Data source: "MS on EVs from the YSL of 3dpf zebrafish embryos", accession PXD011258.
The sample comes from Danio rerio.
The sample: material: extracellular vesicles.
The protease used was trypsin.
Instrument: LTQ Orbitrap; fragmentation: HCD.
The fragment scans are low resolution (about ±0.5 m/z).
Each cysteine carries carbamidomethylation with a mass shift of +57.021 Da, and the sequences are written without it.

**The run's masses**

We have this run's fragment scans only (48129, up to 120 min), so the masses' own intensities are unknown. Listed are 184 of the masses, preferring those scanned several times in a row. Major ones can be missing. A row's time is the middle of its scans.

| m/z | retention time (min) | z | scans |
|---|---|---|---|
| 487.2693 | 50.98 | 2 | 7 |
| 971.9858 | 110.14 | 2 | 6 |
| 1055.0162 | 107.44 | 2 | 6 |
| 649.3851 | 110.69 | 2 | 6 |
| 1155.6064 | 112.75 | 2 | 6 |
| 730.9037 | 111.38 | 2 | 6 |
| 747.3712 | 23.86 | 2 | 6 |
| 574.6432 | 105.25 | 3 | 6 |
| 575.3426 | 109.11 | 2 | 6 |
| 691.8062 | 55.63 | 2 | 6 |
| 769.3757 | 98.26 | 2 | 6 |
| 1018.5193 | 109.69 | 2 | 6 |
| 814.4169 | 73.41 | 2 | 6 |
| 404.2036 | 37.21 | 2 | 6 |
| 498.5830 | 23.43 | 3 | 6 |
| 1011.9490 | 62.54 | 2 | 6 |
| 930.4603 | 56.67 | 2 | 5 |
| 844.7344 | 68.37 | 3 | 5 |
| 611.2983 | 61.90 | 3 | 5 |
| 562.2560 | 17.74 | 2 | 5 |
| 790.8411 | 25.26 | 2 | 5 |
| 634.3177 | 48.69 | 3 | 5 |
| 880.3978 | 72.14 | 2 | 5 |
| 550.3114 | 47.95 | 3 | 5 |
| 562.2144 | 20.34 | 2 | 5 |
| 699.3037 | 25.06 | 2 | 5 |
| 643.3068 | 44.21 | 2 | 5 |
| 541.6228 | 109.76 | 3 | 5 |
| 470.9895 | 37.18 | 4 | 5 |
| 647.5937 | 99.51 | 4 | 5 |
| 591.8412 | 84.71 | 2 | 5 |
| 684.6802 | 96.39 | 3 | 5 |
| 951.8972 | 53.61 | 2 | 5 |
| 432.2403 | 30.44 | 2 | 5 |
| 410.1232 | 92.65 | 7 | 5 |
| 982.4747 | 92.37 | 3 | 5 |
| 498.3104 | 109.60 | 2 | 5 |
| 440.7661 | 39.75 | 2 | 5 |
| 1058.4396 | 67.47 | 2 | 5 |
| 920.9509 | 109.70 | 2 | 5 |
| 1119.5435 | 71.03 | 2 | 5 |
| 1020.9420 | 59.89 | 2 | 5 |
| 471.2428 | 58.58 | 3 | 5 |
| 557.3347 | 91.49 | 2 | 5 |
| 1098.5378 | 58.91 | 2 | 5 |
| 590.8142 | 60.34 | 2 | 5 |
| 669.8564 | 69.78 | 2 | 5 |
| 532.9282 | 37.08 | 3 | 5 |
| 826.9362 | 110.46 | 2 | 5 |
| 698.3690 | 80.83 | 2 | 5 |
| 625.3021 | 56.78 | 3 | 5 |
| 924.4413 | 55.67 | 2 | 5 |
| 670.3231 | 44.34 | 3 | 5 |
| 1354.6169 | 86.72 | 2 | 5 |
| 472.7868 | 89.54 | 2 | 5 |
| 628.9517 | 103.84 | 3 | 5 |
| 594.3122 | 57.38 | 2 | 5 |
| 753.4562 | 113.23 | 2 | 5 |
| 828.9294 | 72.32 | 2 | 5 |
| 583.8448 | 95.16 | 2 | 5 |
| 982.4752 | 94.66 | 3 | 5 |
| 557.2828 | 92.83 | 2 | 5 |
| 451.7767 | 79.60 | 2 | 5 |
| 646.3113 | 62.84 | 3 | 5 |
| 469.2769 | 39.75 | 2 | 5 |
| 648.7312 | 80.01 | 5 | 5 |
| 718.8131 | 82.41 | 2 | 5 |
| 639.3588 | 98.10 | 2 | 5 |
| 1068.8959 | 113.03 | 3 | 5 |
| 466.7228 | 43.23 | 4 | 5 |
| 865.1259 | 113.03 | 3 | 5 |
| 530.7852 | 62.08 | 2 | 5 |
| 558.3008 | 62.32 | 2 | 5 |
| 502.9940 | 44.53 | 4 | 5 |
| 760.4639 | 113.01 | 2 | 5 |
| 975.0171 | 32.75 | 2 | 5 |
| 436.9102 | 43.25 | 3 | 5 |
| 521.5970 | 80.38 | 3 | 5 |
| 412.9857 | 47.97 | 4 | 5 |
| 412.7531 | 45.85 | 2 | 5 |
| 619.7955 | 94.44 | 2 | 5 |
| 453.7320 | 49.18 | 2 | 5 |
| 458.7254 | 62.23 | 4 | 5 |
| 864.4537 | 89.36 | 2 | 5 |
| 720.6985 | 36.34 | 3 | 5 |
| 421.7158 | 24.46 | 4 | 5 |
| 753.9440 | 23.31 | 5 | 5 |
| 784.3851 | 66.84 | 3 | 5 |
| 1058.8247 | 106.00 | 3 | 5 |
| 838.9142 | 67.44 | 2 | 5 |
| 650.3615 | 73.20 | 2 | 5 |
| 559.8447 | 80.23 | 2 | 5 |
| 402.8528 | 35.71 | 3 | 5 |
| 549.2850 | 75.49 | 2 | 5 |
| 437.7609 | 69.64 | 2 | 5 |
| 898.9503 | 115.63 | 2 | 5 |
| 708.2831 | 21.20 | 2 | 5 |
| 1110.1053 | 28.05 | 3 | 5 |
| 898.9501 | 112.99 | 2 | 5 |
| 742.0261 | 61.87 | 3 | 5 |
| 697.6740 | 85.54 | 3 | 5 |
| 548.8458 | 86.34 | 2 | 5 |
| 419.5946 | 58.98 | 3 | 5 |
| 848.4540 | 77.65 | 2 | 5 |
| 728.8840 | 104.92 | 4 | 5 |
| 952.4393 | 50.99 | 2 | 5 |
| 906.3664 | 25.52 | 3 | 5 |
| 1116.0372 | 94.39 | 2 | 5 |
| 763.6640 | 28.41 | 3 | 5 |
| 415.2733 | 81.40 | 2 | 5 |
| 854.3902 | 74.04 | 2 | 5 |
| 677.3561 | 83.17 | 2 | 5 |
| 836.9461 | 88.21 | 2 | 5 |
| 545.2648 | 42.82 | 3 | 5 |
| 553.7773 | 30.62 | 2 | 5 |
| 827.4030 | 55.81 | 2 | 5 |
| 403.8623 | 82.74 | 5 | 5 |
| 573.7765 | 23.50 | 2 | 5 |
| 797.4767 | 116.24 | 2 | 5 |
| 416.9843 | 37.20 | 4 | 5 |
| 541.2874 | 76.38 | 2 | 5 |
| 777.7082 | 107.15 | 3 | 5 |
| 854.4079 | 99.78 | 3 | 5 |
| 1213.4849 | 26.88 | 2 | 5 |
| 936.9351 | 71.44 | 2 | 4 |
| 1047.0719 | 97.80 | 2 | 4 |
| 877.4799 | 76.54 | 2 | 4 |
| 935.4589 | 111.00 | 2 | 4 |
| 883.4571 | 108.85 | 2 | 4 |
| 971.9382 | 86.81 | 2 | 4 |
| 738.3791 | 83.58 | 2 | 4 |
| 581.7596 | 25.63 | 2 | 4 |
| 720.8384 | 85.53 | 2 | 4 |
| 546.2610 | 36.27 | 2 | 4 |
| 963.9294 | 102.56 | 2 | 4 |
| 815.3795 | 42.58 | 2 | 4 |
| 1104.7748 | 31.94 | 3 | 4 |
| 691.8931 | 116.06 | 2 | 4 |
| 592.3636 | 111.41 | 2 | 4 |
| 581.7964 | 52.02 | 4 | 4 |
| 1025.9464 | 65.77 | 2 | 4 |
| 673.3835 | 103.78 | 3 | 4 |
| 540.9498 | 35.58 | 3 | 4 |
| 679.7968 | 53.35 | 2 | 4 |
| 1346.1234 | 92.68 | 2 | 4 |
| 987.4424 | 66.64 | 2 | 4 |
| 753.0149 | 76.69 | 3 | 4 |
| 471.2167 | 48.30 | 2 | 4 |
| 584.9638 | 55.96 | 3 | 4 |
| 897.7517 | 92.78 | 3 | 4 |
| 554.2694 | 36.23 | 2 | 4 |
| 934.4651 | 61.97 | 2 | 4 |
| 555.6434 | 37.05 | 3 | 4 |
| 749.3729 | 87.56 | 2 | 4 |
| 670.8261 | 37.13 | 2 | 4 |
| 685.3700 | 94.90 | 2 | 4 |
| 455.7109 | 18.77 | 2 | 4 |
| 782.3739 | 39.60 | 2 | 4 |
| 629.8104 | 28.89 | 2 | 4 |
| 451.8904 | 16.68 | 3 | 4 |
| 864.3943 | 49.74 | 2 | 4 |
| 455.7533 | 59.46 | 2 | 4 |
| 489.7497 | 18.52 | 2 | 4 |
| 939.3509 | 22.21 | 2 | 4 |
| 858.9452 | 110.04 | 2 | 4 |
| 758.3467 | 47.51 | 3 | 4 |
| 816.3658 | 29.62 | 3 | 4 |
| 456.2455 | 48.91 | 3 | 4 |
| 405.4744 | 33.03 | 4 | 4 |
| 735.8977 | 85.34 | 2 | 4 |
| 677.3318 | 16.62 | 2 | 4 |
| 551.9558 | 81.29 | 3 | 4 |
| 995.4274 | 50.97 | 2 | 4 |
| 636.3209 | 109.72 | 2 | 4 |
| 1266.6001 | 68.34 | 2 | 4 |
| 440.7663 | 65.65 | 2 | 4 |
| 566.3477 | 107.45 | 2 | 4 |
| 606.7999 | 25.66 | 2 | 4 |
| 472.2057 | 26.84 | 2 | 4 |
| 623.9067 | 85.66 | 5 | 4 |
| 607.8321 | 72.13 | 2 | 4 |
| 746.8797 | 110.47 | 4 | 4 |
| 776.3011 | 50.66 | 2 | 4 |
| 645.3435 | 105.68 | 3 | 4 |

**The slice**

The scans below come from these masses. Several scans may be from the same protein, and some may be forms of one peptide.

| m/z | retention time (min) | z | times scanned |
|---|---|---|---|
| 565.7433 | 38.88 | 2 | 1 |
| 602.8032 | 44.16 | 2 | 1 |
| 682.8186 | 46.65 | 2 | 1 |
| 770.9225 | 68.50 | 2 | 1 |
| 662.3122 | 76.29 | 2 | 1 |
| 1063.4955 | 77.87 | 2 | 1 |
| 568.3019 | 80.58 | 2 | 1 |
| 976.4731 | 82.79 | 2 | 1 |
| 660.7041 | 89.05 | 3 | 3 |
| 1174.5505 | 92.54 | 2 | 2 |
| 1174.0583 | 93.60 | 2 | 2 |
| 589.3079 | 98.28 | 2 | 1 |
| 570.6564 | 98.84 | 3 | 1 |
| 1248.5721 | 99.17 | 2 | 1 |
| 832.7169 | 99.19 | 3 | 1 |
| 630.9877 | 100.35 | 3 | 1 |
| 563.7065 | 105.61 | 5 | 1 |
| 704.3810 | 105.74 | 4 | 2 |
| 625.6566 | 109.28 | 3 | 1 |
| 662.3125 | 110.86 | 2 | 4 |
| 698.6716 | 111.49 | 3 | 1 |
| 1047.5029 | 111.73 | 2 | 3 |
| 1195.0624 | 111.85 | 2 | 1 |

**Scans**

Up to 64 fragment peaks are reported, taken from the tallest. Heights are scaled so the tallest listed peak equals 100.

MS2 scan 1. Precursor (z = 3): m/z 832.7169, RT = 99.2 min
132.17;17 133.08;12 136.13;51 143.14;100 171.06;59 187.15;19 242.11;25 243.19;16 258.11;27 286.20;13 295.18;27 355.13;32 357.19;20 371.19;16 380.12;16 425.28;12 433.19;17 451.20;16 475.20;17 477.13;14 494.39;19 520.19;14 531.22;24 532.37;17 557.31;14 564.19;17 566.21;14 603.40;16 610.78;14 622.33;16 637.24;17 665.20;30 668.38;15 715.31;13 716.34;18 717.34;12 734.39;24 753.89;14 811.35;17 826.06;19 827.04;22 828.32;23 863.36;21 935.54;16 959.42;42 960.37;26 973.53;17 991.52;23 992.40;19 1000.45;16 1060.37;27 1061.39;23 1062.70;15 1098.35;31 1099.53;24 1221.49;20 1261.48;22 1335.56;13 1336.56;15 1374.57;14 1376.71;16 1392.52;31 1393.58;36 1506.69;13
Fragment matches: 132.17 [y(1)] | 136.13 [immonium Y] | 143.14 [a(2)] | 171.06 [b(2)] | 242.11 [b(3)] | 295.18 [y(2)] | 357.19 [b(4)] | 520.19 [b(5)] | 531.22 [y(4)] | 610.78 [y(10) 2+] | 668.38 [y(11) 2+] | 716.34 [b(7)-H2O] | 734.39 [b(7)] | 827.04 [p-H2O 3+] | 863.36 [b(8)] | 959.42 [y(8)] | 960.37 [y(8) isotope] | 991.52 [b(9)] | 1060.37 [y(9)] | 1061.39 [y(9) isotope] | 1335.56 [y(11)] | 1374.57 [y(12)-H2O] | 1392.52 [y(12)]
Sequence: AVADYTLEQIGDCTGNQEHVYL
Reliability: high, 99%

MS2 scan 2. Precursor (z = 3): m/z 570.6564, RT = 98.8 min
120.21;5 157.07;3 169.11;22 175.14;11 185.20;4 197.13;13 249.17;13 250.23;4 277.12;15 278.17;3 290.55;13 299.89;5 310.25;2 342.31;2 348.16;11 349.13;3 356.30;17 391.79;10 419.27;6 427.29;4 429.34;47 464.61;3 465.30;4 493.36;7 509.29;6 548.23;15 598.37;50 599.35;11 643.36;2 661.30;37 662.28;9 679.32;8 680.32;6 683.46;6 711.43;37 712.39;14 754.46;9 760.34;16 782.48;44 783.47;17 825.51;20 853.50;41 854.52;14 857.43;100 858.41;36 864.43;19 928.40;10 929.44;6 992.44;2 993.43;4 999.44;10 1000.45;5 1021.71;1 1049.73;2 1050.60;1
Fragment matches: 157.07 [y(1)-H2O] | 175.14 [y(1)] | 197.13 [b(2)-NH3] | 299.89 [b(6) 2+] | 310.25 [b(3)-NH3] | 356.30 [b(7) 2+] | 391.79 [b(8) 2+] | 419.27 [y(3)] | 427.29 [b(9) 2+] | 429.34 [y(7) 2+] | 464.61 [y(8) 2+] | 509.29 [b(5)-H2O] | 548.23 [y(4)] | 598.37 [b(6)] | 599.35 [b(6) isotope] | 643.36 [y(5)-H2O] | 661.30 [y(5)] | 662.28 [y(5) isotope] | 711.43 [b(7)] | 712.39 [b(7) isotope] | 760.34 [y(6)] | 782.48 [b(8)] | 783.47 [b(8) isotope] | 853.50 [b(9)] | 854.52 [b(9) isotope] | 857.43 [y(7)] | 858.41 [y(7) isotope] | 928.40 [y(8)] | 929.44 [y(8) isotope] | 999.44 [y(9)] | 1000.45 [y(9) isotope] | 1049.73 [b(11)] | 1050.60 [b(11) isotope]
Sequence: RGLISALAAPVLEEDR
Reliability: high, 99%

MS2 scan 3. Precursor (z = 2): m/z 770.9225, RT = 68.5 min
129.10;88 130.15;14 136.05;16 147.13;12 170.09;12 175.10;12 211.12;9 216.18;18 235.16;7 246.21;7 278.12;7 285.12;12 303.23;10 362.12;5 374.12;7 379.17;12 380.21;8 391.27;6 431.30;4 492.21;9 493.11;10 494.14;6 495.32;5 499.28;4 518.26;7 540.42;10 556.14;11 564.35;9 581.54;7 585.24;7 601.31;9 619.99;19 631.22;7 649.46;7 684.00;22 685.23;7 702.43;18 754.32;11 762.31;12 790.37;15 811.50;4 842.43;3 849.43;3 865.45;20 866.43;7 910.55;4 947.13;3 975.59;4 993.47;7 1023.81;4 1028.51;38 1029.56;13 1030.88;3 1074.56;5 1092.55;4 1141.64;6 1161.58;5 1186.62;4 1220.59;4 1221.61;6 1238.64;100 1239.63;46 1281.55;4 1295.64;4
Fragment matches: 129.10 [y(1)-H2O] | 136.05 [immonium Y] | 147.13 [y(1) or a(2)] | 175.10 [b(2)] | 246.21 [y(2)] | 285.12 [b(3)-H2O] | 303.23 [b(3)] | 431.30 [y(4)] | 518.26 [y(5)] | 619.99 [y(11) 2+] | 684.00 [y(12) 2+] | 702.43 [y(7)] | 811.50 [a(7)] | 865.45 [y(8)] | 866.43 [y(8) isotope] | 910.55 [b(8)] | 1028.51 [y(9)] | 1029.56 [y(9) isotope] | 1092.55 [b(10)-H2O] | 1141.64 [y(10)] | 1220.59 [y(11)-H2O] | 1221.61 [y(11)-NH3] | 1238.64 [y(11)] | 1239.63 [y(11) isotope] | 1295.64 [b(12)]
Sequence: SSKPIYYALSNAVK
Reliability: high, 99%

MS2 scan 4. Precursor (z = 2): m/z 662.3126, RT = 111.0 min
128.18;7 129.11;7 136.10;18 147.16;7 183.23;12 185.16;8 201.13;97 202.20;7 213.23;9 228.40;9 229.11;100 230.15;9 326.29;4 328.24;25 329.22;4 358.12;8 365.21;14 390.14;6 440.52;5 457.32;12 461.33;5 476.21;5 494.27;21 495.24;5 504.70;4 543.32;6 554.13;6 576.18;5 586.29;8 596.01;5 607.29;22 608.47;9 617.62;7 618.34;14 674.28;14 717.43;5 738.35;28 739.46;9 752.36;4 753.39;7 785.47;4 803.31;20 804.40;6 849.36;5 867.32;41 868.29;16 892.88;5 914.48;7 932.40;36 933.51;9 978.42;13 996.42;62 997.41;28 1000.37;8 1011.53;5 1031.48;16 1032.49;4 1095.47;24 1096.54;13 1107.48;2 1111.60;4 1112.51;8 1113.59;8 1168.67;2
Fragment matches: 129.11 [y(1)-H2O] | 147.16 [y(1)] | 201.13 [a(2)] | 229.11 [b(2)] | 328.24 [b(3)] | 365.21 [y(3)] | 457.32 [b(4)] | 476.21 [y(4)-H2O] | 494.27 [y(4)] | 495.24 [y(4) isotope] | 586.29 [b(5)] | 607.29 [y(5)] | 608.47 [y(5) isotope] | 717.43 [b(6)] | 738.35 [y(6)] | 739.46 [y(6) isotope] | 849.36 [y(7)-H2O] | 867.32 [y(7)] | 868.29 [y(7) isotope] | 978.42 [y(8)-H2O] | 996.42 [y(8)] | 997.41 [y(8) isotope] | 1095.47 [y(9)] | 1096.54 [y(9) isotope]
Sequence: DLVEEMLEM(ox)AK
Reliability: high, 99%

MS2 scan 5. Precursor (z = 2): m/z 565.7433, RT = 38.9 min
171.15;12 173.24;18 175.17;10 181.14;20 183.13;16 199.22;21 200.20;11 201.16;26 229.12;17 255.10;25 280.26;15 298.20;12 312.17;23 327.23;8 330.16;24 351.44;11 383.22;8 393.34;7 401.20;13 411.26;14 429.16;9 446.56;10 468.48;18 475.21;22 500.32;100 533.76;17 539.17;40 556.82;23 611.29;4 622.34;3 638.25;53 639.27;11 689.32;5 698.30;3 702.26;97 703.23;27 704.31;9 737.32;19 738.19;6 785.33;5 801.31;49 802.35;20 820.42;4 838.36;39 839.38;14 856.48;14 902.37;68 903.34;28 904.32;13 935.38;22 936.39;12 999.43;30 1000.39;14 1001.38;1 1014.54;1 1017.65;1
Fragment matches: 175.17 [y(1)] | 201.16 [a(2)] | 229.12 [b(2)] | 312.17 [b(3)-H2O] | 330.16 [b(3)] | 401.20 [y(6) 2+ or a(4)] | 411.26 [b(4)-H2O] | 429.16 [b(4)] | 500.32 [y(8) 2+] | 539.17 [y(4)] | 556.82 [p-H2O 2+] | 702.26 [y(5)] | 703.23 [y(5) isotope] | 801.31 [y(6)] | 802.35 [y(6) isotope] | 902.37 [y(7)] | 903.34 [y(7) isotope] | 999.43 [y(8)] | 1000.39 [y(8) isotope]
Sequence: MPTVYGM(ox)CR
Reliability: high, 99%

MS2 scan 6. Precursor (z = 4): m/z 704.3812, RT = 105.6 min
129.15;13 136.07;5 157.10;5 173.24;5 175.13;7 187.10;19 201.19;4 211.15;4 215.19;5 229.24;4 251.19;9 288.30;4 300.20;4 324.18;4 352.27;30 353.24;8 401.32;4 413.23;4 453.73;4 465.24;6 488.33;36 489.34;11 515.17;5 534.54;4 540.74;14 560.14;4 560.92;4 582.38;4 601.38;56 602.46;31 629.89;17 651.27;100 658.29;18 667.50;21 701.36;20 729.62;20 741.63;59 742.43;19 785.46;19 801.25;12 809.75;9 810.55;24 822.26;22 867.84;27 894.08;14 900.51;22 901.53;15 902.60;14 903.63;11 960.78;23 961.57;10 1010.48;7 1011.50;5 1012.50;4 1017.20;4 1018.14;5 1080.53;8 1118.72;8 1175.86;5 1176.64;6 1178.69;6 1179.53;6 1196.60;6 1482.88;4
Fragment matches: 157.10 [y(1)-H2O] | 175.13 [y(1)] | 187.10 [a(2)] | 201.19 [y(3) 2+] | 215.19 [b(2)] | 288.30 [y(2)] | 324.18 [a(3)] | 352.27 [b(3)] | 353.24 [b(3) isotope] | 401.32 [y(3)] | 465.24 [b(4)] | 488.33 [y(4)] | 489.34 [y(4) isotope] | 601.38 [y(5)] | 658.29 [b(12)-H2O 2+] | 667.50 [b(12) 2+] | 701.36 [b(19) 3+ or y(19)-H2O 3+] | 741.63 [y(13) 2+] | 785.46 [y(7)] | 809.75 [y(14) 2+] | 867.84 [y(23) 3+] | 894.08 [b(16) 2+] | 900.51 [y(8)] | 901.53 [y(8) isotope] | 960.78 [y(17) 2+] | 1010.48 [b(9)] | 1017.20 [y(18) 2+] | 1175.86 [y(21) 2+] | 1196.60 [b(11)]
Sequence: TLHLDDSIDSVHPIQDKDAILSILR
Reliability: high, 99%

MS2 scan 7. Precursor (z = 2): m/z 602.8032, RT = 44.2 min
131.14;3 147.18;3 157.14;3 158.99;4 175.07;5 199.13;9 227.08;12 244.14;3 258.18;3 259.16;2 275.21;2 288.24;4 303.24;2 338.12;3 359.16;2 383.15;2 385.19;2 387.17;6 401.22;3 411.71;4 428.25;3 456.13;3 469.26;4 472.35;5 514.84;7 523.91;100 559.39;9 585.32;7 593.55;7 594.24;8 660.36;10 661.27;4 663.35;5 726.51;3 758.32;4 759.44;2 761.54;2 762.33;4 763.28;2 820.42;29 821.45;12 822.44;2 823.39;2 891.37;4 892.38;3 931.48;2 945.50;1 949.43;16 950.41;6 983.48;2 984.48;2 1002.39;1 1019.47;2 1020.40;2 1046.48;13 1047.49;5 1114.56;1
Fragment matches: 131.14 [a(2)] | 157.14 [y(1)-H2O] | 158.99 [b(2)] | 175.07 [y(1)] | 288.24 [y(2)] | 401.22 [y(3)] | 472.35 [y(4)] | 523.91 [y(9) 2+] | 559.39 [y(5)] | 660.36 [y(6)] | 661.27 [y(6) isotope] | 820.42 [y(7)] | 821.45 [y(7) isotope] | 931.48 [y(8)-H2O] | 949.43 [y(8)] | 950.41 [y(8) isotope] | 1046.48 [y(9)] | 1047.49 [y(9) isotope]
Sequence: GTPECTSAILR
Reliability: high, 99%

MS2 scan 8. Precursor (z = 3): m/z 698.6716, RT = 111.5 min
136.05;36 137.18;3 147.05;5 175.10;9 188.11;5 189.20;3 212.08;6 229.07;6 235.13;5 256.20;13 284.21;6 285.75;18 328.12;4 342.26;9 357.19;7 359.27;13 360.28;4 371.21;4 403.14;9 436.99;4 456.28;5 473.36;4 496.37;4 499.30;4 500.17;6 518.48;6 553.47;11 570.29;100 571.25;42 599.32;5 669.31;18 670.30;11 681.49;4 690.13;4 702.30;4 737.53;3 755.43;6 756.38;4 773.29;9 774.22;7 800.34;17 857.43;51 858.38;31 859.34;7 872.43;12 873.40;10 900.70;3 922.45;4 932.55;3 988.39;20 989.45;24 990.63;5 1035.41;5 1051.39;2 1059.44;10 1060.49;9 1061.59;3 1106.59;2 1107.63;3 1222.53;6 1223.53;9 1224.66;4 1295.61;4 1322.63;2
Fragment matches: 136.05 [immonium Y] | 147.05 [a(2)] | 175.10 [y(1)] | 256.20 [b(3)-H2O] | 285.75 [y(5) 2+] | 359.27 [y(3)] | 360.28 [y(3) isotope] | 403.14 [b(4)] | 456.28 [y(4)-NH3] | 473.36 [y(4)] | 570.29 [y(5)] | 571.25 [y(5) isotope] | 669.31 [y(6)] | 702.30 [b(7)] | 755.43 [b(8)-H2O] | 773.29 [b(8)] | 800.34 [y(7)] | 857.43 [y(8)] | 858.38 [y(8) isotope] | 872.43 [b(9)] | 988.39 [y(9)] | 1035.41 [b(10)] | 1059.44 [y(10)] | 1106.59 [b(11)] | 1222.53 [y(11)]
Sequence: SSVEIDAAVYAMGMVPNPSR
Reliability: high, 99%

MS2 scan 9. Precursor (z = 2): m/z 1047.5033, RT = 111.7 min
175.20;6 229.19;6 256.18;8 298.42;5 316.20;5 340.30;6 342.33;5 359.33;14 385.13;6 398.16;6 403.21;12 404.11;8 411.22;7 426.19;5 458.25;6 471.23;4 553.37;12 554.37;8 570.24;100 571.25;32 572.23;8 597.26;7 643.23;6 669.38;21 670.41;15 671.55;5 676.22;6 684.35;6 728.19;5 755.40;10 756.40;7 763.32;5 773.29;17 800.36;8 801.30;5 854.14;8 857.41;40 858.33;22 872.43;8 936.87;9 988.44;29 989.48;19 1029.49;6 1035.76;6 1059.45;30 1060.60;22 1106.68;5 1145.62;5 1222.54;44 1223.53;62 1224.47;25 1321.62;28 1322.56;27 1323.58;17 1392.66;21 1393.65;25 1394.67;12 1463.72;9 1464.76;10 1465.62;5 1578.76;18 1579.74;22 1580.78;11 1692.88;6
The same neutral mass as scan 8, at another charge and at about the same time. Shared peaks include scan 8's y(3), y(5), y(6), y(7), y(8), y(9), y(10) and y(11).
Fragment matches: 256.18 [b(3)-H2O] | 359.33 [y(3)] | 385.13 [b(4)-H2O] | 403.21 [b(4)] | 570.24 [y(5)] | 571.25 [y(5) isotope] | 669.38 [y(6)] | 684.35 [b(7)-H2O] | 755.40 [b(8)-H2O] | 773.29 [b(8)] | 800.36 [y(7)] | 801.30 [y(7) isotope] | 857.41 [y(8)] | 858.33 [y(8) isotope] | 872.43 [b(9)] | 988.44 [y(9)] | 989.48 [y(9) isotope] | 1059.45 [y(10)] | 1060.60 [y(10) isotope] | 1106.68 [b(11)] | 1222.54 [y(11)] | 1321.62 [y(12)] | 1322.56 [y(12) isotope] | 1392.66 [y(13)] | 1463.72 [y(14)] | 1578.76 [y(15)] | 1579.74 [y(15) isotope]
Sequence: SSVEIDAAVYAMGMVPNPSR
Reliability: high, 99%

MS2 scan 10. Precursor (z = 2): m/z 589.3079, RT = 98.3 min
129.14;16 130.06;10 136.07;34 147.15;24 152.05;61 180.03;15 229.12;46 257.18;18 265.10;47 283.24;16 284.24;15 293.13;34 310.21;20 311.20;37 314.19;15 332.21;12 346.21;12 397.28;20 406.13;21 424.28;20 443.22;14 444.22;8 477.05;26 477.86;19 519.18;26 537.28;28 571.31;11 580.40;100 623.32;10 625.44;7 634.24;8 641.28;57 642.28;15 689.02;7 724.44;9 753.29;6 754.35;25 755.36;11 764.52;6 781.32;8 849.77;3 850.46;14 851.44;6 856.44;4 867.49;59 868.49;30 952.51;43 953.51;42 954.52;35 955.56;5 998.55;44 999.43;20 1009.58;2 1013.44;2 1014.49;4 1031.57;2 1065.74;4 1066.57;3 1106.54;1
Fragment matches: 129.14 [y(1)-H2O] | 136.07 [immonium Y] | 147.15 [y(1)] | 152.05 [a(1)] | 180.03 [b(1)] | 283.24 [a(2)] | 293.13 [b(2)-H2O] | 310.21 [y(2)] | 311.20 [b(2)] | 397.28 [y(3)] | 406.13 [b(3)-H2O] | 424.28 [b(3)] | 537.28 [b(4)] | 580.40 [p-H2O 2+] | 623.32 [y(5)-H2O] | 634.24 [b(5)] | 641.28 [y(5)] | 642.28 [y(5) isotope] | 754.35 [y(6)] | 755.36 [y(6) isotope] | 781.32 [b(6)] | 850.46 [b(7)-H2O or y(7)-NH3] | 867.49 [y(7)] | 998.55 [y(8)] | 999.43 [y(8) isotope] | 1013.44 [b(8)-H2O] | 1014.49 [b(8)-NH3] | 1031.57 [b(8)]
Sequence: (ac)-HMLLPFSYK
Reliability: medium, 80%

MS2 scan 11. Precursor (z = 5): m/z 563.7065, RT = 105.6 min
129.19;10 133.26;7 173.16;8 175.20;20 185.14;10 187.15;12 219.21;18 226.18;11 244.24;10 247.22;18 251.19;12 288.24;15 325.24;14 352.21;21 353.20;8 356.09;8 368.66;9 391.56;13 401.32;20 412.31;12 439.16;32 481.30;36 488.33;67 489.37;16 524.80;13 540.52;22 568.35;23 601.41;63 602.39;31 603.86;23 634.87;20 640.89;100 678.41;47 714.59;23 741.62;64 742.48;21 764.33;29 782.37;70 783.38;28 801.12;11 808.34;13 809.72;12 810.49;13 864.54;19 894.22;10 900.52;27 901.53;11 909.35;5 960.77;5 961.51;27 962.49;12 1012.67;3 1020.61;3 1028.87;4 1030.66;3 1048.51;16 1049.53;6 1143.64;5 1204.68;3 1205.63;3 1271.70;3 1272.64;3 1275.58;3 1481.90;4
The same neutral mass as scan 6, in a different charge state and at about the same time. Shared peaks include that scan's y(1), y(2), y(3), y(4), y(5), y(8), y(13) 2+ and y(17) 2+.
Fragment matches: 175.20 [y(1)] | 187.15 [a(2)] | 288.24 [y(2)] | 352.21 [b(3)] | 391.56 [b(7) 2+] | 401.32 [y(3)] | 488.33 [y(4)] | 489.37 [y(4) isotope] | 540.52 [y(14) 3+ or b(10)-H2O 2+] | 601.41 [y(5)] | 602.39 [y(5) isotope] | 640.89 [y(17) 3+] | 678.41 [y(18) 3+] | 714.59 [y(6)] | 741.62 [y(13) 2+] | 764.33 [b(7)-H2O] | 782.37 [b(7)] | 783.38 [b(7) isotope] | 801.12 [y(14)-H2O 2+] | 894.22 [b(16) 2+ or y(16)-H2O 2+] | 900.52 [y(8)] | 901.53 [y(8) isotope] | 960.77 [y(17) 2+] | 1143.64 [y(10)] | 1271.70 [y(11)] | 1272.64 [y(11) isotope] | 1481.90 [y(13)]
Sequence: TLHLDDSIDSVHPIQDKDAILSILR
Reliability: high, 99%

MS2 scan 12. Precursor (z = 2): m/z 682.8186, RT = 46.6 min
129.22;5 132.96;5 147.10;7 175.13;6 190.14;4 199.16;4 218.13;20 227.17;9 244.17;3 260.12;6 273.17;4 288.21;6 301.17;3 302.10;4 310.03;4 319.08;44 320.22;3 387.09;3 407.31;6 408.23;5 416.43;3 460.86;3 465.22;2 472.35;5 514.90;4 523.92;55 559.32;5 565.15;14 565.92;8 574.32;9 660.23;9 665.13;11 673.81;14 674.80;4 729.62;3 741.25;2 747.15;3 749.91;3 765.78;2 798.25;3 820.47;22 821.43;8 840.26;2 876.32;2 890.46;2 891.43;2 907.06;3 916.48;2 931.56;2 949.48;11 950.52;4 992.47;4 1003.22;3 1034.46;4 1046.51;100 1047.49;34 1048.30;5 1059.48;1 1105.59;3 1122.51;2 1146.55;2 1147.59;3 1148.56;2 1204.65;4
Against scan 7, this peptide measures about 160.03 Da heavier. Shared peaks include scan 7's y(2), y(4), y(5), y(6), y(7), y(8), y(9) and y(9) 2+. Moved by the same mass: scan 7's b(2) to 319.08 (b(3) here).
Fragment matches: 132.96 [a(1)] | 175.13 [y(1)] | 190.14 [a(2)] | 218.13 [b(2)] | 288.21 [y(2)] | 301.17 [b(3)-H2O] | 302.10 [b(3)-NH3] | 319.08 [b(3)] | 472.35 [y(4)] | 523.92 [y(9) 2+] | 559.32 [y(5)] | 574.32 [y(10) 2+] | 660.23 [y(6)] | 673.81 [p-H2O 2+] | 820.47 [y(7)] | 821.43 [y(7) isotope] | 931.56 [y(8)-H2O] | 949.48 [y(8)] | 950.52 [y(8) isotope] | 1046.51 [y(9)] | 1047.49 [y(9) isotope] | 1059.48 [b(10)-H2O] | 1147.59 [y(10)] | 1148.56 [y(10) isotope] | 1204.65 [y(11)]
Sequence: CGTPECTSAILR
Reliability: high, 99%

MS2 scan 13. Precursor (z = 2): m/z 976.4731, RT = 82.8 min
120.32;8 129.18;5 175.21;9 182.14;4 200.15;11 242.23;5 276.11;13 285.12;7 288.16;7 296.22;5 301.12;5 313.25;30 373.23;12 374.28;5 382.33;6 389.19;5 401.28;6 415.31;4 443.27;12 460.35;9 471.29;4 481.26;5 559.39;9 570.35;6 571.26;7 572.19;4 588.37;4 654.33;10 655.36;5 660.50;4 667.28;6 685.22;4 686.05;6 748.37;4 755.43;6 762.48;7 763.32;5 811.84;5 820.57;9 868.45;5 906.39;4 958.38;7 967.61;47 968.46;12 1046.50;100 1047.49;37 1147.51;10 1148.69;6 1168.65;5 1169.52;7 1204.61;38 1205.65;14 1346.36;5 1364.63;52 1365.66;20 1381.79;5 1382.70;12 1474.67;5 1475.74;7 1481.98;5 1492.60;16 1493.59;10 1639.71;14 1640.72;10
Against scan 12, the neutral mass is about 587.31 Da heavier. Recurring here: scan 12's y(1), y(2), y(5), y(6), y(9), y(10) and y(11). Shifted by that mass: scan 12's b(3) to 906.39 (b(8) here).
Fragment matches: 120.32 [immonium F] | 175.21 [y(1)] | 182.14 [b(2)-H2O] | 200.15 [b(2)] | 285.12 [a(3)] | 288.16 [y(2)] | 296.22 [b(3)-NH3] | 313.25 [b(3)] | 401.28 [y(3)] | 443.27 [b(4)-NH3] | 460.35 [b(4)] | 559.39 [y(5)] | 570.35 [b(5)-H2O] | 571.26 [b(5)-NH3] | 588.37 [b(5)] | 660.50 [y(6)] | 748.37 [b(6)] | 820.57 [y(7) or y(14) 2+] | 906.39 [b(8)] | 967.61 [p-H2O 2+] | 1046.50 [y(9)] | 1047.49 [y(9) isotope] | 1147.51 [y(10)] | 1148.69 [y(10) isotope] | 1204.61 [y(11)] | 1205.65 [y(11) isotope] | 1364.63 [y(12)] | 1365.66 [y(12) isotope] | 1474.67 [y(13)-H2O] | 1475.74 [y(13)-NH3] | 1492.60 [y(13)] | 1493.59 [y(13) isotope] | 1639.71 [y(14)] | 1640.72 [y(14) isotope]
Sequence: QALFQCGTPECTSAILR
Reliability: high, 99%

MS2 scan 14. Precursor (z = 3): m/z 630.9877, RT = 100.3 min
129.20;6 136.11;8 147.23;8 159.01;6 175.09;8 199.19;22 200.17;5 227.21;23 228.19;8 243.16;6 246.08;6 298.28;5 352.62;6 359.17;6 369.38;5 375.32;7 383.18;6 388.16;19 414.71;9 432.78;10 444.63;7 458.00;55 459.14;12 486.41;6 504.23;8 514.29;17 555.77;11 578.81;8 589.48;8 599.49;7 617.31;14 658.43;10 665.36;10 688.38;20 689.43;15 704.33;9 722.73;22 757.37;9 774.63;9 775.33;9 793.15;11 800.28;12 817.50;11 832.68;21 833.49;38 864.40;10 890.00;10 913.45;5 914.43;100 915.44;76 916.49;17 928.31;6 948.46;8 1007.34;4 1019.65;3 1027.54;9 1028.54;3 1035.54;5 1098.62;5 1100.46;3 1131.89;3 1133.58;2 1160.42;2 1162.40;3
Fragment matches: 175.09 [y(1)] | 375.32 [y(3)] | 432.78 [b(9) 2+] | 458.00 [y(8) 2+] | 504.23 [y(4)] | 514.29 [y(9) 2+] | 617.31 [y(5)] | 688.38 [y(6)] | 704.33 [b(7)-H2O] | 775.33 [b(8)-H2O] | 817.50 [y(7)] | 864.40 [b(9)] | 914.43 [y(8)] | 1027.54 [y(9)] | 1028.54 [y(9) isotope] | 1098.62 [y(10)]
Sequence: M(ox)SAESLSAALPEALEISR
Reliability: high, 99%

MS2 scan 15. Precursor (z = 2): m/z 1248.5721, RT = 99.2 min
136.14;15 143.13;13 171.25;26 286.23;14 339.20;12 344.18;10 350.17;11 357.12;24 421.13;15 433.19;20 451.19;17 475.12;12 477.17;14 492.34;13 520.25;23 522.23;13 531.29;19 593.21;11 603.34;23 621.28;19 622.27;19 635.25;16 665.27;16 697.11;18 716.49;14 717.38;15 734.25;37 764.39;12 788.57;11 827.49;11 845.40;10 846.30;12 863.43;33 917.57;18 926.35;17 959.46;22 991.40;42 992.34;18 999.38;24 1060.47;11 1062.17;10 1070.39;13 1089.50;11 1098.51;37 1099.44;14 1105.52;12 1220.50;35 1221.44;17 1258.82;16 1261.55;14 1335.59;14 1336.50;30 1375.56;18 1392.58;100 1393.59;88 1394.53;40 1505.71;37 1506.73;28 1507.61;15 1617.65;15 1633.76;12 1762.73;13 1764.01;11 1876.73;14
Same neutral mass as scan 1, in a different charge state and at about the same time. The peaks in common include that scan's b(7), b(8), b(9), y(4), y(8), y(9), y(11) and y(12).
Fragment matches: 136.14 [immonium Y] | 143.13 [a(2)] | 171.25 [b(2)] | 339.20 [b(4)-H2O] | 357.12 [b(4)] | 492.34 [a(5)] | 520.25 [b(5)] | 531.29 [y(4)] | 593.21 [a(6)] | 603.34 [b(6)-H2O] | 621.28 [b(6)] | 716.49 [b(7)-H2O] | 717.38 [b(7)-NH3] | 734.25 [b(7)] | 788.57 [y(6)] | 845.40 [b(8)-H2O] | 863.43 [b(8)] | 959.46 [y(8)] | 991.40 [b(9)] | 992.34 [b(9) isotope] | 1060.47 [y(9)] | 1070.39 [y(18) 2+] | 1220.50 [y(10)] | 1221.44 [y(10) isotope] | 1335.59 [y(11)] | 1375.56 [y(12)-NH3] | 1392.58 [y(12)] | 1393.59 [y(12) isotope] | 1505.71 [y(13)] | 1506.73 [y(13) isotope] | 1633.76 [y(14)] | 1762.73 [y(15)]
Sequence: AVADYTLEQIGDCTGNQEHVYL
Reliability: high, 99%

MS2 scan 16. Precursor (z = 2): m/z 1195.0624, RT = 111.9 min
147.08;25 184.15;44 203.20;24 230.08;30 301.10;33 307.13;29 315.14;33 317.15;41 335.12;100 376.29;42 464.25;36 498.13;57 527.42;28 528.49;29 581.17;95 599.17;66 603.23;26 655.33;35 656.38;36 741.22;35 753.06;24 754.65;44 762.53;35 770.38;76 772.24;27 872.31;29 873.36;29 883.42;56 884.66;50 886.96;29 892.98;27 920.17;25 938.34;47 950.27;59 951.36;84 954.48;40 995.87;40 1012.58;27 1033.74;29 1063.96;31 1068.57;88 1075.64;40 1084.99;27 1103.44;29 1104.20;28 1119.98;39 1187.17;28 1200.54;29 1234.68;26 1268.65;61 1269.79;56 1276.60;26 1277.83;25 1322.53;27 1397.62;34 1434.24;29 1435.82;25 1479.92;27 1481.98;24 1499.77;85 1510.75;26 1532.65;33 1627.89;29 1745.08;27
Fragment matches: 147.08 [y(1)] | 301.10 [y(3)] | 307.13 [a(2)] | 317.15 [b(2)-H2O] | 335.12 [b(2)] | 498.13 [b(3)] | 581.17 [b(4)-H2O] | 599.17 [b(4)] | 656.38 [y(7)] | 770.38 [y(8)] | 883.42 [y(9)] | 886.96 [y(17)-H2O 2+] | 954.48 [y(10)] | 1068.57 [y(11)] | 1103.44 [b(8)-H2O] | 1268.65 [y(13)] | 1269.79 [y(13) isotope] | 1397.62 [y(14)] | 1627.89 [y(16)]
Sequence: (ac)-YEYTYETESLNALNGAINGPK
Reliability: medium, 65%

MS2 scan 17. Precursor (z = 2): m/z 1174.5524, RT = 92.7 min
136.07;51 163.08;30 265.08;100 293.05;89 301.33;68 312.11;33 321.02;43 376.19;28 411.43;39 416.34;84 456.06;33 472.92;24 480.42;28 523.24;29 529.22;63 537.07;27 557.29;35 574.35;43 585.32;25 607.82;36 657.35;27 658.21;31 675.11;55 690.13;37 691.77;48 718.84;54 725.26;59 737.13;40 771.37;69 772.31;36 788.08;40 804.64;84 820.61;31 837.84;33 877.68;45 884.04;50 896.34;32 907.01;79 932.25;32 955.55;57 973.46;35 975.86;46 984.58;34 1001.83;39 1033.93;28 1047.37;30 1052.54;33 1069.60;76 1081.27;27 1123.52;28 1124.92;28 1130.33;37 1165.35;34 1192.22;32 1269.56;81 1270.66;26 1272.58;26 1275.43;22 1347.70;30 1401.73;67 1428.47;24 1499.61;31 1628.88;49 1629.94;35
Fragment matches: 265.08 [a(2)] | 293.05 [b(2)] | 301.33 [y(3)] | 416.34 [y(4)] | 456.06 [b(3)] | 529.22 [y(5)] | 557.29 [b(4)] | 657.35 [y(7)] | 771.37 [y(8)] | 772.31 [y(8) isotope] | 955.55 [y(10)] | 1069.60 [y(11)] | 1165.35 [p-H2O 2+] | 1269.56 [y(13)] | 1270.66 [y(13) isotope] | 1499.61 [y(15)] | 1628.88 [y(16)] | 1629.94 [y(16) isotope]
Sequence: YEYTYETESLNALNGAIN(deam)GPK
Reliability: high, 98%

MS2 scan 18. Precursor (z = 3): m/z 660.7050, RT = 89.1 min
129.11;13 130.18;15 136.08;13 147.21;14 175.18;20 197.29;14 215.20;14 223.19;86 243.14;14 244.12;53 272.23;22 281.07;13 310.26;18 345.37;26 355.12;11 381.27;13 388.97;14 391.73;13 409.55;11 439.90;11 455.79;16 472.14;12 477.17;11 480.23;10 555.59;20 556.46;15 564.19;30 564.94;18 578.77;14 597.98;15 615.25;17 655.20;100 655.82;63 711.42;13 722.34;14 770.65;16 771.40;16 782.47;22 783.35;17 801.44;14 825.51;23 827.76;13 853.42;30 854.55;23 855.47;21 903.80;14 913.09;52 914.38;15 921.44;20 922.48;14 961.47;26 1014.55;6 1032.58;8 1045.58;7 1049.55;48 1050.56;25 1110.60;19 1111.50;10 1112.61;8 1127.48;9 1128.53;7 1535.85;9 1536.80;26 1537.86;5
Relative to scan 2, the neutral mass is about 270.15 Da heavier. Recurring here: scan 2's b(7), b(8), b(8) 2+, b(9), b(11) and y(1). Moved by the same mass, divided by the ion's charge: that scan's y(7) to 1127.48 (y(9) here), y(7) 2+ to 564.19 (y(9) 2+ here).
Fragment matches: 129.11 [a(1)] | 175.18 [y(1)] | 223.19 [y(3) 2+] | 345.37 [y(5) 2+] | 391.73 [b(8) 2+] | 564.19 [y(9) 2+] | 711.42 [b(7)] | 771.40 [y(14) 2+] | 782.47 [b(8)] | 827.76 [y(15) 2+] | 853.42 [b(9)] | 914.38 [y(7)-NH3] | 1049.55 [b(11)] | 1050.56 [b(11) isotope] | 1127.48 [y(9)] | 1128.53 [y(9) isotope] | 1535.85 [b(15)]
Sequence: RGLISALAAPVLEEDRNR
Reliability: high, 99%

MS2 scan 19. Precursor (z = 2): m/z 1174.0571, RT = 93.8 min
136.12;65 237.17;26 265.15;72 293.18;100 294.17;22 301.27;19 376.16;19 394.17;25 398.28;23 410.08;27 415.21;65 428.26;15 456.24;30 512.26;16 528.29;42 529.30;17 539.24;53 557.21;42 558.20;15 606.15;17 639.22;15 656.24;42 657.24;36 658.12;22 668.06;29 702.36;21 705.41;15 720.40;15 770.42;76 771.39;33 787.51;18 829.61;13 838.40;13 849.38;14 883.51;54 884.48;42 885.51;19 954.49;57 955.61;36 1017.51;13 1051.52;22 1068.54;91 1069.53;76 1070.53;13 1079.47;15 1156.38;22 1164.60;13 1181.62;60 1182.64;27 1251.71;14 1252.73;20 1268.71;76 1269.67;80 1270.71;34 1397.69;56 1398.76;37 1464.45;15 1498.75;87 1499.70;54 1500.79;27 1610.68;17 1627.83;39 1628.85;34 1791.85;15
Compared with scan 17, the neutral mass is about 0.99 Da lighter. Shared peaks include scan 17's b(2), b(3), b(4) and y(3).
Fragment matches: 265.15 [a(2)] | 293.18 [b(2)] | 301.27 [y(3)] | 398.28 [y(4)-NH3] | 415.21 [y(4)] | 428.26 [a(3)] | 456.24 [b(3)] | 528.29 [y(5)] | 529.30 [y(5) isotope] | 539.24 [b(4)-H2O] | 557.21 [b(4)] | 558.20 [b(4) isotope] | 656.24 [y(7)] | 702.36 [b(5)-H2O] | 720.40 [b(5)] | 770.42 [y(8)] | 771.39 [y(8) isotope] | 849.38 [b(6)] | 883.51 [y(9)] | 954.49 [y(10)] | 955.61 [y(10) isotope] | 1051.52 [y(11)-NH3 or a(8)] | 1068.54 [y(11)] | 1069.53 [y(11) isotope] | 1079.47 [b(8)] | 1164.60 [y(12)-NH3] | 1181.62 [y(12)] | 1182.64 [y(12) isotope] | 1251.71 [y(13)-NH3] | 1268.71 [y(13)] | 1397.69 [y(14)] | 1398.76 [y(14) isotope] | 1498.75 [y(15)] | 1499.70 [y(15) isotope] | 1627.83 [y(16)] | 1628.85 [y(16) isotope]
Sequence: YEYTYETESLNALNGAINGPK
Reliability: high, 99%

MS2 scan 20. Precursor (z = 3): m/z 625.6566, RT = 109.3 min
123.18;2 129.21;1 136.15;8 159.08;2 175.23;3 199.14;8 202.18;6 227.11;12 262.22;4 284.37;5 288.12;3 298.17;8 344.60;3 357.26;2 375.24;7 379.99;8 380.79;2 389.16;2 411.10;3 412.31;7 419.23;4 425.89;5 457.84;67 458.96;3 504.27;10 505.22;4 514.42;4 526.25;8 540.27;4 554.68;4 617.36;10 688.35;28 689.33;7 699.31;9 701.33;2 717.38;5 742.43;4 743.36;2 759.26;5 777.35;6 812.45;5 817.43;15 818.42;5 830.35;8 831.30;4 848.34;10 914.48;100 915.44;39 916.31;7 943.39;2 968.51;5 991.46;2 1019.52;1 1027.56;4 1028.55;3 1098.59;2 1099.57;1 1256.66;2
Compared with scan 14, the neutral mass is about 15.99 Da lighter. The peaks in common include scan 14's y(5), y(6), y(7), y(8), y(8) 2+, y(9), y(9) 2+ and y(10). Shifted by that mass: that scan's b(9) to 848.34.
Fragment matches: 175.23 [y(1)] | 262.22 [y(2)] | 357.26 [y(3)-H2O] | 375.24 [y(3)] | 419.23 [b(4)] | 457.84 [y(8) 2+] | 504.27 [y(4)] | 505.22 [y(4) isotope] | 514.42 [y(9) 2+] | 617.36 [y(5)] | 688.35 [y(6)] | 689.33 [y(6) isotope] | 759.26 [b(8)-H2O] | 777.35 [b(8)] | 817.43 [y(7)] | 818.42 [y(7) isotope] | 830.35 [b(9)-H2O] | 831.30 [b(9)-H2O isotope] | 848.34 [b(9)] | 914.48 [y(8)] | 915.44 [y(8) isotope] | 1027.56 [y(9)] | 1028.55 [y(9) isotope] | 1098.59 [y(10)] | 1099.57 [y(10) isotope] | 1256.66 [y(12)]
Sequence: MSAESLSAALPEALEISR
Reliability: high, 99%

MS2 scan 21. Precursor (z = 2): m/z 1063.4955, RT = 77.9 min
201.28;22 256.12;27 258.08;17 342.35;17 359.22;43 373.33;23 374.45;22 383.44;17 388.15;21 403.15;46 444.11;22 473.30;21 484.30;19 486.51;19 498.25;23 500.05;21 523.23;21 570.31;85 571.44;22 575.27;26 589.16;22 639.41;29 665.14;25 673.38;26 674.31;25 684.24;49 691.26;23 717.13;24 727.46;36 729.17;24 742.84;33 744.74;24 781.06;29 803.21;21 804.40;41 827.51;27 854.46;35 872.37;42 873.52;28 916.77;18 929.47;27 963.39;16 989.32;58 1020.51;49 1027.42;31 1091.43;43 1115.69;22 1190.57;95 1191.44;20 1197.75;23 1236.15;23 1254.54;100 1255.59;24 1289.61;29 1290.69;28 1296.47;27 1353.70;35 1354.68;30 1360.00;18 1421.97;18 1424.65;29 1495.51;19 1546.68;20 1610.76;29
Compared with scan 8, this peptide measures about 31.98 Da heavier. Recurring here: that scan's b(4), b(9), y(3), y(4) and y(5). Shifted by that mass: that scan's y(9) to 1020.51, y(10) to 1091.43, y(11) to 1254.54.
Fragment matches: 256.12 [b(3)-H2O] | 359.22 [y(3)] | 403.15 [b(4)] | 473.30 [y(4)] | 498.25 [b(5)-H2O] | 570.31 [y(5)] | 571.44 [y(5) isotope] | 684.24 [b(7)-H2O] | 854.46 [b(9)-H2O] | 872.37 [b(9)] | 1020.51 [y(9)] | 1091.43 [y(10)] | 1254.54 [y(11)] | 1255.59 [y(11) isotope] | 1353.70 [y(12)] | 1354.68 [y(12) isotope] | 1424.65 [y(13)] | 1610.76 [y(15)]
Sequence: SSVEIDAAVYAM(ox)GM(ox)VPNPSR
Reliability: high, 99%

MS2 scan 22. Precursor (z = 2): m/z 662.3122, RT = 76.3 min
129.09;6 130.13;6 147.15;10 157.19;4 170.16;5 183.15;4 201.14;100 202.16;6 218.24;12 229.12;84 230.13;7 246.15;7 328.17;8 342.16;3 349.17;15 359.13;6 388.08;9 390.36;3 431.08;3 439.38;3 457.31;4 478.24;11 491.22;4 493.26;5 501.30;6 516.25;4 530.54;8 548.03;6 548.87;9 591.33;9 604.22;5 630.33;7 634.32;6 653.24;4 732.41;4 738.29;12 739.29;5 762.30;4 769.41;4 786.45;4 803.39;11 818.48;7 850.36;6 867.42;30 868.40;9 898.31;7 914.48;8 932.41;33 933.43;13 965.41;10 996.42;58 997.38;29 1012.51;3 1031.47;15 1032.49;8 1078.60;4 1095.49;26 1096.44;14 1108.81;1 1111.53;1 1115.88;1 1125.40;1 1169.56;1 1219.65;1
Same precursor as scan 4, but 35 min earlier. A modification may sit on another residue here, which would move the fragments between the two sites. The peaks in common include scan 4's b(2), b(3), b(4), y(1), y(6), y(7), y(8) and y(9).
Fragment matches: 129.09 [y(1)-H2O] | 147.15 [y(1)] | 201.14 [a(2)] | 218.24 [y(2)] | 229.12 [b(2)] | 328.17 [b(3)] | 349.17 [y(3)] | 457.31 [b(4)] | 478.24 [y(4)] | 591.33 [y(5)] | 738.29 [y(6)] | 739.29 [y(6) isotope] | 818.48 [a(7)] | 850.36 [y(7)-NH3] | 867.42 [y(7)] | 868.40 [y(7) isotope] | 996.42 [y(8)] | 997.38 [y(8) isotope] | 1095.49 [y(9)] | 1096.44 [y(9) isotope]
Sequence: DLVEEM(ox)LEMAK
Reliability: high, 99%

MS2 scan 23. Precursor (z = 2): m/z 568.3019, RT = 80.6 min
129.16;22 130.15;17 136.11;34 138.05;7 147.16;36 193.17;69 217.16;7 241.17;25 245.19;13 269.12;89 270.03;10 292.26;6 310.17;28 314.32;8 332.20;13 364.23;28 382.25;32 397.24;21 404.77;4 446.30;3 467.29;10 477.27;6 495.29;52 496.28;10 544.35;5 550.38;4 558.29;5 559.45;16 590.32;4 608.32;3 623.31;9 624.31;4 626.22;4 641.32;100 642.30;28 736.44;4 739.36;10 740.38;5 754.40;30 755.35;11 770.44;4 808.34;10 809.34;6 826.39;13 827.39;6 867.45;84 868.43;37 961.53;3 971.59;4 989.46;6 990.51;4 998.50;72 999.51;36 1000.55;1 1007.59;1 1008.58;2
Fragment matches: 129.16 [y(1)-H2O] | 136.11 [immonium Y] | 147.16 [y(1)] | 241.17 [a(2)] | 269.12 [b(2)] | 292.26 [y(2)-H2O] | 310.17 [y(2)] | 364.23 [b(3)-H2O] | 382.25 [b(3)] | 397.24 [y(3)] | 467.29 [a(4)] | 477.27 [b(4)-H2O] | 495.29 [b(4)] | 496.28 [b(4) isotope] | 544.35 [y(4)] | 559.45 [p-H2O 2+] | 623.31 [y(5)-H2O] | 641.32 [y(5)] | 642.30 [y(5) isotope] | 736.44 [y(6)-H2O] | 739.36 [b(6)] | 740.38 [b(6) isotope] | 754.40 [y(6)] | 755.35 [y(6) isotope] | 808.34 [b(7)-H2O] | 809.34 [b(7)-H2O isotope] | 826.39 [b(7)] | 827.39 [b(7) isotope] | 867.45 [y(7)] | 868.43 [y(7) isotope] | 961.53 [a(8)] | 971.59 [b(8)-H2O] | 989.46 [b(8)] | 990.51 [b(8) isotope] | 998.50 [y(8)] | 999.51 [y(8) isotope]
Sequence: HMLLPFSYK
Reliability: high, 99%

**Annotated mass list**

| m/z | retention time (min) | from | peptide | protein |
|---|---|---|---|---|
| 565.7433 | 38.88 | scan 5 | MPTVYGM(ox)CR | apobb.1 |
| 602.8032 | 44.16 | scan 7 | GTPECTSAILR | apobb.1 |
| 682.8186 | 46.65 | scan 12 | CGTPECTSAILR | apobb.1 |
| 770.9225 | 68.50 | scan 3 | SSKPIYYALSNAVK | apobb.1 |
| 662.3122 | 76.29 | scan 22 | DLVEEM(ox)LEMAK | apobb.1 |
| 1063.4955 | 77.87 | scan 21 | SSVEIDAAVYAM(ox)GM(ox)VPNPSR | apobb.1 |
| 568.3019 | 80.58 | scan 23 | HMLLPFSYK | apobb.1 |
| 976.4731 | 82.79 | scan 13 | QALFQCGTPECTSAILR | apobb.1 |
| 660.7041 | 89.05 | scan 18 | RGLISALAAPVLEEDRNR | apobb.1 |
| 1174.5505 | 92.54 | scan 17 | YEYTYETESLNALNGAIN(deam)GPK | apobb.1 |
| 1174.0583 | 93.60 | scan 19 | YEYTYETESLNALNGAINGPK | apobb.1 |
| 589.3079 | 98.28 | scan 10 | (ac)-HMLLPFSYK (uncertain) | apobb.1, if the peptide is right |
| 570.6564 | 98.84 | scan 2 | RGLISALAAPVLEEDR | apobb.1 |
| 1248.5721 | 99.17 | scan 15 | AVADYTLEQIGDCTGNQEHVYL | apobb.1 |
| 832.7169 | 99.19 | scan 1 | AVADYTLEQIGDCTGNQEHVYL | apobb.1 |
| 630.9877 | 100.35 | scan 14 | M(ox)SAESLSAALPEALEISR | apobb.1 |
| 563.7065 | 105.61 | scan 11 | TLHLDDSIDSVHPIQDKDAILSILR | apobb.1 |
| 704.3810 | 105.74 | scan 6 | TLHLDDSIDSVHPIQDKDAILSILR | apobb.1 |
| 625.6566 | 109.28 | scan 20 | MSAESLSAALPEALEISR | apobb.1 |
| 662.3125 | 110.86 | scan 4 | DLVEEMLEM(ox)AK | apobb.1 |
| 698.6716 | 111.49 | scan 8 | SSVEIDAAVYAMGMVPNPSR | apobb.1 |
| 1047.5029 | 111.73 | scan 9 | SSVEIDAAVYAMGMVPNPSR | apobb.1 |
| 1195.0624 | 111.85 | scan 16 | (ac)-YEYTYETESLNALNGAINGPK (uncertain) | apobb.1, if the peptide is right |

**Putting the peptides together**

- Scans 1, 2, 3, 4, 5, 6, 7, 8, 9, 11, 12, 13, 14, 15, 17, 18, 19, 20, 21, 22 and 23: 14 peptides of Apolipoprotein Bb, tandem duplicate 1 isoform X1 (apobb.1, A0A8M2B7H0). These scans cover residues 38-58, 141-158, 160-168, 245-253, 288-312, 340-357, 362-378, 386-416, 419-432 and 447-468 of its 3739 residues. Scans 10 and 16 may belong here too.